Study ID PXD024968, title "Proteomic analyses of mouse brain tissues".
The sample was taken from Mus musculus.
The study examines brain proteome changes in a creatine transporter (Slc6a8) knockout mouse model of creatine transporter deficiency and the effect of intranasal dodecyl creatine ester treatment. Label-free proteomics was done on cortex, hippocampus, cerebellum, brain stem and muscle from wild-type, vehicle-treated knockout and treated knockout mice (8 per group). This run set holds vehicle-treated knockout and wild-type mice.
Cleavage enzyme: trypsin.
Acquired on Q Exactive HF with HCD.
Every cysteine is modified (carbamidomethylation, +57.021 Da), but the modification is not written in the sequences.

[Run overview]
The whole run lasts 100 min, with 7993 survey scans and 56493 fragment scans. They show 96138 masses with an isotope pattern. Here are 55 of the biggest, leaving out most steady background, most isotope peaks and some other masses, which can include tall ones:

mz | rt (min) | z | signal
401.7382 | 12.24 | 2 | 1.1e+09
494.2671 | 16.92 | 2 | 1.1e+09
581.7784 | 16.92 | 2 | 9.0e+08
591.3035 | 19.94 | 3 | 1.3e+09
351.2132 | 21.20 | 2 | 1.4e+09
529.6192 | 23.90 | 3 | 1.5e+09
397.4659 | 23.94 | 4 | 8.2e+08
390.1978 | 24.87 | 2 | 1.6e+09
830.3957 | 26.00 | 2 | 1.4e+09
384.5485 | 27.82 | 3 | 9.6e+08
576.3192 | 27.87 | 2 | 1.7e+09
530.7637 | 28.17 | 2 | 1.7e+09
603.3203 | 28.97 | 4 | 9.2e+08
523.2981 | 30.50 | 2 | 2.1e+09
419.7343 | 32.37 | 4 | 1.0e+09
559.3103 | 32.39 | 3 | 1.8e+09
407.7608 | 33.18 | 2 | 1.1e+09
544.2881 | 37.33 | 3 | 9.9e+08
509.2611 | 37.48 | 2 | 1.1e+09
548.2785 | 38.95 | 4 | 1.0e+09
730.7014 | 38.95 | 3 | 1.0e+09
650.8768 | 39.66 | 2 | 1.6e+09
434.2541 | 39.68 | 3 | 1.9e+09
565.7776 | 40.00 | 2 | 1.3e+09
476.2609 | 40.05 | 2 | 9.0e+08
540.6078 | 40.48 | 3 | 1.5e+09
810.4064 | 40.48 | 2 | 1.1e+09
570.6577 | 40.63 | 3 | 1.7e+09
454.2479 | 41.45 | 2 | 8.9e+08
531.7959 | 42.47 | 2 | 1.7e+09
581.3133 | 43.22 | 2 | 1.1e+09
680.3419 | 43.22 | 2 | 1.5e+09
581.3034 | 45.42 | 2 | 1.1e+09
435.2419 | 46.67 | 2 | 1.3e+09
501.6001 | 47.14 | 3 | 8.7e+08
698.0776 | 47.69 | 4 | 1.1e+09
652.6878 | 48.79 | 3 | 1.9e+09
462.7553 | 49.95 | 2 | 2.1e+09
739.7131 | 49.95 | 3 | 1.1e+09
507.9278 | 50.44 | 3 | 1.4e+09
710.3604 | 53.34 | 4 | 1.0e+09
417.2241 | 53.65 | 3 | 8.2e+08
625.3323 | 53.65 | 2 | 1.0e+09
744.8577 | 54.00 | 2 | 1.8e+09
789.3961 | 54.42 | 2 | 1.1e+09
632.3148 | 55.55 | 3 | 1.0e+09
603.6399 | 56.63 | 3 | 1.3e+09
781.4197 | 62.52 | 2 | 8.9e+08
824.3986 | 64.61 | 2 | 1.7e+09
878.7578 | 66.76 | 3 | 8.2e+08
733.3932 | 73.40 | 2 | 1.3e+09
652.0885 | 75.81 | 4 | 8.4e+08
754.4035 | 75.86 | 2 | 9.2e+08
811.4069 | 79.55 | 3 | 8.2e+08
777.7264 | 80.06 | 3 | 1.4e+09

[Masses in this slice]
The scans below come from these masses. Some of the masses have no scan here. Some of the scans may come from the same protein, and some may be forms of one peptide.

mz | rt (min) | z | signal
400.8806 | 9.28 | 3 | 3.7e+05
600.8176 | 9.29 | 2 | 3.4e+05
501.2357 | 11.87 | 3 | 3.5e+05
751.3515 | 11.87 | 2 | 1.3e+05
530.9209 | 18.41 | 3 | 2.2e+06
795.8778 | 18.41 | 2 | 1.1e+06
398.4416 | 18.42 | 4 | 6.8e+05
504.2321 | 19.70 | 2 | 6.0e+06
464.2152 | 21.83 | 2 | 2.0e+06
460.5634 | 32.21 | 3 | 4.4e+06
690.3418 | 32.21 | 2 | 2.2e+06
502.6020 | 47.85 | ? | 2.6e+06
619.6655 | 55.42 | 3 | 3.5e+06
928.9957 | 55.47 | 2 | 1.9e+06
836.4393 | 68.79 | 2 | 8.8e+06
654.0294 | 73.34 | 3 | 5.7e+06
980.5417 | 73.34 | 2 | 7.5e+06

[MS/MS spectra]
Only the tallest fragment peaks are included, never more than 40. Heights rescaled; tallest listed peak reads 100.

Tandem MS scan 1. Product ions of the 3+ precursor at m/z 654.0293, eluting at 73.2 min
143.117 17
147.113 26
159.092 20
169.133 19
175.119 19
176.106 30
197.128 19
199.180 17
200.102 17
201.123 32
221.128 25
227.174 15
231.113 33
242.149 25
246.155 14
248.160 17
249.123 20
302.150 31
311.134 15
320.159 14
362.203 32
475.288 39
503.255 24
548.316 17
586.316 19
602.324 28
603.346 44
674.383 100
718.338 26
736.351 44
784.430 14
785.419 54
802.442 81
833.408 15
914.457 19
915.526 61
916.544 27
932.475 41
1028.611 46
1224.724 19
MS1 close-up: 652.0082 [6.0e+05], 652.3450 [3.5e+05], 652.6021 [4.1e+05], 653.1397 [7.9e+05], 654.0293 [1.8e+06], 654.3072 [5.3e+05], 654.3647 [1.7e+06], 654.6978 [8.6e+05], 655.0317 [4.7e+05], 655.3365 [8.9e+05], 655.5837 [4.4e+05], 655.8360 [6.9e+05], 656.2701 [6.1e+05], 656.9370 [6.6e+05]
Peak identities: 147.113 = y(1) +K | 248.160 = y(2) +T | 362.203 = y(3) +N | 475.288 = y(4) +L | 603.346 = y(5) +Q | 674.383 = y(6) +A | 802.442 = y(7) +Q | 915.526 = y(8) +L | 1028.611 = y(9) +L | 1224.724 = y(11) +PV | 249.123 = b(2) +FT | 320.159 = b(3) +A | 736.351 = b(7) | 833.408 = b(8) +P | 932.475 = b(9) +V | 586.316 = y(5)-NH3 | 784.430 = y(7)-H2O | 785.419 = y(7)-NH3 | 231.113 = b(2)-H2O | 302.150 = b(3)-H2O | 718.338 = b(7)-H2O | 914.457 = b(9)-H2O | 221.128 = a(2) | 169.133 = internal PV-CO | 197.128 = internal PV | 199.180 = internal LL-CO | 200.102 = internal QA | 201.123 = internal VT | 227.174 = internal LL | 242.149 = internal LQ
Proposed peptides:
- FTAVTDTPVLLQAQLNTK: 99%

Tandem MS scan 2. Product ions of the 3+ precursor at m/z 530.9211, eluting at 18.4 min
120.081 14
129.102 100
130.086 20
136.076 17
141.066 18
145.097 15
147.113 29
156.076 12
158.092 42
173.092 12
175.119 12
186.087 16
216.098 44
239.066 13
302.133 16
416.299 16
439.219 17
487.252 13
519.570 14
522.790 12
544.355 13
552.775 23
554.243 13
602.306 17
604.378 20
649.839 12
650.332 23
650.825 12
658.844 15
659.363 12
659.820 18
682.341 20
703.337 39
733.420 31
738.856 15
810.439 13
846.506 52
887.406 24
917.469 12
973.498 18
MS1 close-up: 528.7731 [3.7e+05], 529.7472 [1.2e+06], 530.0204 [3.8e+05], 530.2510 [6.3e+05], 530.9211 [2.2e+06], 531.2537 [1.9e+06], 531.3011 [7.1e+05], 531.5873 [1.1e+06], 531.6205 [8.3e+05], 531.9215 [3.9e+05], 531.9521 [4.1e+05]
Peak identities: 147.113 = y(1) +K | 439.219 = y(3) +YE | 554.243 = y(4) +D | 682.341 = y(5) +K | 810.439 = y(6) +K | 973.498 = y(7) +Y | 487.252 = y(7)++ | 552.775 = y(8)++ +M | 602.306 = y(9)++ +V | 659.820 = y(10)++ +D | 703.337 = y(11)++ +S | 738.856 = y(12)++ +A | 186.087 = b(2) +NA | 129.102 = y(1)-H2O | 130.086 = y(1)-NH3 | 158.092 = a(2) | 302.133 = internal SDV | 136.076 = Y immonium
Proposed peptides:
- NASDVMYKKDYEK: 99%

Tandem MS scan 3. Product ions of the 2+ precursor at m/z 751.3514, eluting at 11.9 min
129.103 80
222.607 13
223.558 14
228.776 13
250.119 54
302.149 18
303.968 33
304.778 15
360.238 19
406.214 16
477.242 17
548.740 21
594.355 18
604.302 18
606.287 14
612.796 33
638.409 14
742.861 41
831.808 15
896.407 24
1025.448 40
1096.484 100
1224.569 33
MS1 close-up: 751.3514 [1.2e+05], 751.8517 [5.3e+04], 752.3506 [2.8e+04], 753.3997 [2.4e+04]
Peak identities: 360.238 = y(3) +RGK | 604.302 = y(5) +ED | 896.407 = y(7) +YE | 1025.448 = y(8) +E | 1096.484 = y(9) +A | 548.740 = y(9)++ | 1224.569 = y(10) +K | 612.796 = y(10)++ | 477.242 = b(4) | 606.287 = b(5) +E | 129.103 = y(1)-H2O | 250.119 = a(2)
Proposed peptides:
- NYKAEYEEDRGK: 99%

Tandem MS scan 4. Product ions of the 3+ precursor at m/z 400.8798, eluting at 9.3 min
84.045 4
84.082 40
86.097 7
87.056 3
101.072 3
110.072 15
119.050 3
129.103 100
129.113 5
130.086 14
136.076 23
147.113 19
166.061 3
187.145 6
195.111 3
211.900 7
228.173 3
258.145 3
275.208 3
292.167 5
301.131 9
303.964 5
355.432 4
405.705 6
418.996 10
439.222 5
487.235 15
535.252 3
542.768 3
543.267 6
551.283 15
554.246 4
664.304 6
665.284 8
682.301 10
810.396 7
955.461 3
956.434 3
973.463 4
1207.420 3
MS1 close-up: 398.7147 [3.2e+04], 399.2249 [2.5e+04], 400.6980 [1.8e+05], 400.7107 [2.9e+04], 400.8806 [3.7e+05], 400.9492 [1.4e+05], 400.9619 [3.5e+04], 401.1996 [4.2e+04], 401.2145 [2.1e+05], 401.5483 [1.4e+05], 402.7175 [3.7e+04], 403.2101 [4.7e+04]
Peak identities: 147.113 = y(1) +K | 439.222 = y(3) +YE | 554.246 = y(4) +D | 682.301 = y(5) +Q | 810.396 = y(6) +K | 405.705 = y(6)++ | 973.463 = y(7) +Y | 487.235 = y(7)++ | 551.283 = y(8)++ +K | 228.173 = b(2) +VK | 129.103 = y(1)-H2O | 130.086 = y(1)-NH3 | 258.145 = y(2)-H2O | 665.284 = y(5)-NH3 | 955.461 = y(7)-H2O | 956.434 = y(7)-NH3 | 542.768 = y(8)-NH3++ | 535.252 = internal YKQD | 84.045 = E-H2O immonium | 84.082 = K-NH3 immonium | 101.072 = Q immonium | 136.076 = Y immonium
Proposed peptides:
- VKYKQDYEK: 99%

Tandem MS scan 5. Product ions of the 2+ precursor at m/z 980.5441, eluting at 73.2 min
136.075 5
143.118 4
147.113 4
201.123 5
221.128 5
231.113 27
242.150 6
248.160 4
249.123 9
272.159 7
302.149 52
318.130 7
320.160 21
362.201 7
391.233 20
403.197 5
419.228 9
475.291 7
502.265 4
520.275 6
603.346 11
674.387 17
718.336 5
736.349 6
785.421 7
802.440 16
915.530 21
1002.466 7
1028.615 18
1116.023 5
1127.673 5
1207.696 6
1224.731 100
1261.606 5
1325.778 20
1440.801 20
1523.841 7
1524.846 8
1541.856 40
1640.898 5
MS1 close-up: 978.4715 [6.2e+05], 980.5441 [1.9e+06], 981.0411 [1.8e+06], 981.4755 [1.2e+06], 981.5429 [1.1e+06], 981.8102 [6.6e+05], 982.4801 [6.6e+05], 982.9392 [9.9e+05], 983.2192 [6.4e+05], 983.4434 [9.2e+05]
Same neutral mass as scan 1, in a different charge state and at about the same time. Recurring here: scan 1's y(3), y(4), y(5), y(6), y(7), y(8), y(9) and y(11).
Peak identities: 147.113 = y(1) +K | 248.160 = y(2) +T | 362.201 = y(3) +N | 475.291 = y(4) +L | 603.346 = y(5) +Q | 674.387 = y(6) +A | 802.440 = y(7) +Q | 915.530 = y(8) +L | 1028.615 = y(9) +L | 1127.673 = y(10) +V | 1224.731 = y(11) +P | 1325.778 = y(12) +T | 1440.801 = y(13) +D | 1541.856 = y(14) +T | 249.123 = b(2) +FT | 320.160 = b(3) +A | 419.228 = b(4) +V | 520.275 = b(5) +T | 736.349 = b(7) +DT | 785.421 = y(7)-NH3 | 1207.696 = y(11)-NH3 | 1523.841 = y(14)-H2O | 231.113 = b(2)-H2O | 302.149 = b(3)-H2O | 502.265 = b(5)-H2O | 718.336 = b(7)-H2O | 221.128 = a(2) | 391.233 = a(4) | 201.123 = internal VT | 242.150 = internal LQ | 272.159 = internal TAV | 318.130 = internal TDT | 1524.846 = y(14)-H2O isotope
Proposed peptides:
- FTAVTDTPVLLQAQLNTK: 99%

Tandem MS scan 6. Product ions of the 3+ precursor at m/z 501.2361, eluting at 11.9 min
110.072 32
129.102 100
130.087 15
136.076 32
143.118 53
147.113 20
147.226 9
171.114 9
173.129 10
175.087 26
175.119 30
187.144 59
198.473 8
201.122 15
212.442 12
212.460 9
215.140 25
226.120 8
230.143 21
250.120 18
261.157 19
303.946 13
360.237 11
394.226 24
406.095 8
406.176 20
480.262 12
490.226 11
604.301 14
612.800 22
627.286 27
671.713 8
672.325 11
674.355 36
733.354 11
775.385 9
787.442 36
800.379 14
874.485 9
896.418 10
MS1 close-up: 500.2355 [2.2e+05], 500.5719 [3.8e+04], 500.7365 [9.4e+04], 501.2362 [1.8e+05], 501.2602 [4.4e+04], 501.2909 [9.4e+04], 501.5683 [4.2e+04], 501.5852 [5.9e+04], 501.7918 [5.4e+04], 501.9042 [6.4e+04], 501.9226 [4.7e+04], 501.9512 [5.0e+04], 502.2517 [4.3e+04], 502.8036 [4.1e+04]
Same neutral mass as scan 3, in a different charge state and at about the same time. The peaks in common include scan 3's y(3), y(5), y(7) and y(10)++.
Peak identities: 147.113 = y(1) +K | 360.237 = y(3) +RG | 604.301 = y(5) +ED | 733.354 = y(6) +E | 896.418 = y(7) +Y | 612.800 = y(10)++ +KAE | 129.102 = y(1)-H2O | 130.087 = y(1)-NH3 | 250.120 = a(2) | 136.076 = Y immonium
Proposed peptides:
- NYKAEYEEDRGK: 99%

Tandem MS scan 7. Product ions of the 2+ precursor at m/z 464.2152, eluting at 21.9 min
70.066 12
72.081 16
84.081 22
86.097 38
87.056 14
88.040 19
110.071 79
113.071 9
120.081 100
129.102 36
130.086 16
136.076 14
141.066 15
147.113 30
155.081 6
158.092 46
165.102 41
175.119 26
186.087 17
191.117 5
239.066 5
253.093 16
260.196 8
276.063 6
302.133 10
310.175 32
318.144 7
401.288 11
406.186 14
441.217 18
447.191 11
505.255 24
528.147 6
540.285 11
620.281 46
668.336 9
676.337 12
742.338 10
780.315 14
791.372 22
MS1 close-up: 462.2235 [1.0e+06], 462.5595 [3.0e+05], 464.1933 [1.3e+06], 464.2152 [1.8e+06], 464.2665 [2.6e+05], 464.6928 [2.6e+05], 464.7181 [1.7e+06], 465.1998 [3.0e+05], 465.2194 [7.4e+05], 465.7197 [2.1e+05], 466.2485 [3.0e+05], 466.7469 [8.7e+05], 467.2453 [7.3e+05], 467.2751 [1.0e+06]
Compared with scan 2, this peptide measures about 663.33 Da lighter. Recurring here: scan 2's b(2) and y(1). Shifted by that mass: scan 2's y(7) to 310.175 (y(2) here).
Peak identities: 147.113 = y(1) +K | 310.175 = y(2) +Y | 441.217 = y(3) +M | 540.285 = y(4) +V | 742.338 = y(6) +SD | 186.087 = b(2) +NA | 129.102 = y(1)-H2O | 130.086 = y(1)-NH3 | 87.056 = a(1) | 158.092 = a(2) | 302.133 = internal SDV | 72.081 = V immonium | 84.081 = K-NH3 immonium | 88.040 = D immonium | 136.076 = Y immonium
Proposed peptides:
- NASDVMYK: 99%

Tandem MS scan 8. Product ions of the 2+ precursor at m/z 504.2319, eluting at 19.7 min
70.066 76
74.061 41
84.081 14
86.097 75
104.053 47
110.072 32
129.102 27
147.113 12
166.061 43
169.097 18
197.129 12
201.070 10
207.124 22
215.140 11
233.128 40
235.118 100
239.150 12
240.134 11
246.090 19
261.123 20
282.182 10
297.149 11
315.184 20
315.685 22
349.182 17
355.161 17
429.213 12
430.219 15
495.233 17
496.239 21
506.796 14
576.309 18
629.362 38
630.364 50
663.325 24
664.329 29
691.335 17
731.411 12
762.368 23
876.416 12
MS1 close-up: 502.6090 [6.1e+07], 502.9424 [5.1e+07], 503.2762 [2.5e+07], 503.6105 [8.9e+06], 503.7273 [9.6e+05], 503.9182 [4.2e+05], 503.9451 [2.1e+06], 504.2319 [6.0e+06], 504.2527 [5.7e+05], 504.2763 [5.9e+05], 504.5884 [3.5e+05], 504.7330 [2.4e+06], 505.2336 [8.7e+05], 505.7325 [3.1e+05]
Peak identities: 349.182 = y(3) +SSR | 576.309 = y(5) +NL | 691.335 = y(6) +D | 762.368 = y(7) +A | 876.416 = y(8) +N | 246.090 = b(2) +MN | 86.097 = L/I immonium | 104.053 = M immonium
Proposed peptides:
- MNADNLSSR: 99%

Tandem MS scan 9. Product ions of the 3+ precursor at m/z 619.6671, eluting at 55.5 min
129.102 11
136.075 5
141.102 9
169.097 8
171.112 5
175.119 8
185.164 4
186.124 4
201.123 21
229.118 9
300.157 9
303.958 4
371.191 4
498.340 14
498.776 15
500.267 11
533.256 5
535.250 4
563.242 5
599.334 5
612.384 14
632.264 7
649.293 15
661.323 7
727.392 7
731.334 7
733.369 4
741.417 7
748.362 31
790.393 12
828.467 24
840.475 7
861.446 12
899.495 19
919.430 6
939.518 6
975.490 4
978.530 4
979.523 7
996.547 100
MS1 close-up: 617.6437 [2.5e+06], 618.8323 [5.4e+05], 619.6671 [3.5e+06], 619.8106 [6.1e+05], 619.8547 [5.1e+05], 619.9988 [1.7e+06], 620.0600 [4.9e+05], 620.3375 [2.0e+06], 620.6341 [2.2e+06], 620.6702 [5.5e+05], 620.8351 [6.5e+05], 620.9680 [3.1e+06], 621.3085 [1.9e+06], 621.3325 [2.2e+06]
Peak identities: 175.119 = y(1) +R | 498.340 = y(4) +PLL | 612.384 = y(5) +N | 899.495 = y(8) +ASE | 996.547 = y(9) +P | 498.776 = y(9)++ | 186.124 = b(2) +GK | 535.250 = b(5) +ADY | 649.293 = b(6) +N | 748.362 = b(7) +V | 861.446 = b(8) +L | 978.530 = y(9)-H2O | 979.523 = y(9)-NH3 | 169.097 = b(2)-NH3 | 632.264 = b(6)-NH3 | 731.334 = b(7)-NH3 | 136.075 = Y immonium
Proposed peptides:
- GKADYNVLPASENPLLR: 99%
Further peaks fit a co-eluting peptide: LEQQVDDLEGSLEQEK [z=3] - 371.191 = b(3) | 533.256 = y(4) | 733.369 = y(6) | 790.393 = y(7) | 919.430 = y(8)

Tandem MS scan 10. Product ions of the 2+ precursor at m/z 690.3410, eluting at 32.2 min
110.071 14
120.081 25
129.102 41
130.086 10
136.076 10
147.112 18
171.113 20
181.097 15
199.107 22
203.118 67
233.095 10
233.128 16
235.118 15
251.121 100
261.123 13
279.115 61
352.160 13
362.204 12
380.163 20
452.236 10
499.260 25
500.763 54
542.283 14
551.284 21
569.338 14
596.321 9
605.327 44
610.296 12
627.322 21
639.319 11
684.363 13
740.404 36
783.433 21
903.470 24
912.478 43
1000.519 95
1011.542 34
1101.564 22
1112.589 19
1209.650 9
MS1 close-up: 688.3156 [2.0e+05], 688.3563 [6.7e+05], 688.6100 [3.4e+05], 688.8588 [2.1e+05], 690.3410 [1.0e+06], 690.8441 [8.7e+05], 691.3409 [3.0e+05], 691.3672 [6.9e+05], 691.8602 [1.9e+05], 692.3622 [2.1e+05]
Peak identities: 147.112 = y(1) +K | 362.204 = y(3) +SQ | 499.260 = y(4) +H | 627.322 = y(5) +Q | 740.404 = y(6) +I | 903.470 = y(7) +Y | 452.236 = y(7)++ | 1000.519 = y(8) +P | 500.763 = y(8)++ | 1101.564 = y(9) +T | 551.284 = y(9)++ | 279.115 = b(2) +FM | 380.163 = b(3) +T | 129.102 = y(1)-H2O | 130.086 = y(1)-NH3 | 610.296 = y(5)-NH3 | 542.283 = y(9)-H2O++ | 251.121 = a(2) | 171.113 = internal TP-CO | 181.097 = internal TP-H2O | 199.107 = internal TP | 233.095 = internal MT | 233.128 = internal PY-CO | 261.123 = internal PY | 639.319 = internal PYIQH | 110.071 = H immonium | 120.081 = F immonium | 136.076 = Y immonium
Proposed peptides:
- FMTPYIQHSQK: 99%
Further peaks fit a co-eluting peptide: GNPTVEVDLHTAK [z=2] - 569.338 = y(5) | 684.363 = y(6) | 783.433 = y(7) | 912.478 = y(8) | 1011.542 = y(9) | 1112.589 = y(10) | 1209.650 = y(11)

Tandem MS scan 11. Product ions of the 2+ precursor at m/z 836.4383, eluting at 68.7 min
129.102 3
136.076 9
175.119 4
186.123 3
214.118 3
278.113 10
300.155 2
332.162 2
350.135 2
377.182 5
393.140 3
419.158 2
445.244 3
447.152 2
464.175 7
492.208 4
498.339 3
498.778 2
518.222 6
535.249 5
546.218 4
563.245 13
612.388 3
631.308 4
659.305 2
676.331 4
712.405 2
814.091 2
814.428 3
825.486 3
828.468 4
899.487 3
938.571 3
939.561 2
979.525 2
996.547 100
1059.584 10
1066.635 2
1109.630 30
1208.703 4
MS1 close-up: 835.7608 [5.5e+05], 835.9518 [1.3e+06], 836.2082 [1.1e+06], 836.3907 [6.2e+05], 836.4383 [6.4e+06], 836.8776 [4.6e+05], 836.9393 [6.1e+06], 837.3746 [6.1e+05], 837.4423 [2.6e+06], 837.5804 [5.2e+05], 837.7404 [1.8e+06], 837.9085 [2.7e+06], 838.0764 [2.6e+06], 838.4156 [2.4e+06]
Relative to scan 9, the neutral mass is about 185.12 Da lighter. The peaks in common include that scan's y(1), y(4), y(5), y(8), y(9) and y(9)++. Moved by the same mass: scan 9's b(5) to 350.135 (b(3) here), b(6) to 464.175 (b(4) here), b(7) to 563.245 (b(5) here), b(8) to 676.331 (b(6) here).
Peak identities: 175.119 = y(1) +R | 498.339 = y(4) +PLL | 612.388 = y(5) +N | 899.487 = y(8) +ASE | 996.547 = y(9) +P | 498.778 = y(9)++ | 1109.630 = y(10) +L | 1208.703 = y(11) +V | 350.135 = b(3) +ADY | 464.175 = b(4) +N | 563.245 = b(5) +V | 676.331 = b(6) +L | 979.525 = y(9)-NH3 | 447.152 = b(4)-NH3 | 546.218 = b(5)-NH3 | 659.305 = b(6)-NH3 | 535.249 = a(5) | 186.123 = internal NV-CO | 214.118 = internal NV | 278.113 = internal YN | 377.182 = internal YNV | 393.140 = internal DYN | 492.208 = internal DYNV | 136.076 = Y immonium
Proposed peptides:
- ADYNVLPASENPLLR: 99%

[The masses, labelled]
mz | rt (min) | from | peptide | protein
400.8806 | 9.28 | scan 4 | VKYKQDYEK | Neb
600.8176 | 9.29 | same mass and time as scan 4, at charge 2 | VKYKQDYEK | Neb
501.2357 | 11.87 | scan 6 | NYKAEYEEDRGK | Neb
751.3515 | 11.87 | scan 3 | NYKAEYEEDRGK | Neb
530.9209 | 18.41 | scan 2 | NASDVMYKKDYEK | Neb
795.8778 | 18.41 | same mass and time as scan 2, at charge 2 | NASDVMYKKDYEK | Neb
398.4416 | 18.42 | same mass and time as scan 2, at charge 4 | NASDVMYKKDYEK | Neb
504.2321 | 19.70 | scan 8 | MNADNLSSR | Neb
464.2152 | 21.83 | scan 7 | NASDVMYK | Neb
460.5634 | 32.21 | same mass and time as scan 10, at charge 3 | FMTPYIQHSQK | Neb
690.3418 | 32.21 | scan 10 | FMTPYIQHSQK | Neb
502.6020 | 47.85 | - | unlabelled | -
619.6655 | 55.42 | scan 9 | GKADYNVLPASENPLLR | Neb
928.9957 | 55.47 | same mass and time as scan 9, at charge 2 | GKADYNVLPASENPLLR | Neb
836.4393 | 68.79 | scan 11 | ADYNVLPASENPLLR | Neb
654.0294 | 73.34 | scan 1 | FTAVTDTPVLLQAQLNTK | Neb
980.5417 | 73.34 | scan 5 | FTAVTDTPVLLQAQLNTK | Neb

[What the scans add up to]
- Scans 1, 2, 3, 4, 5, 6, 7, 8, 9, 10 and 11: 9 peptides of Nebulin (Neb, A0A571BF58). These scans cover residues 76-86, 297-305, 341-349, 352-368, 452-463, 586-598 and 744-761 of its 7523 residues.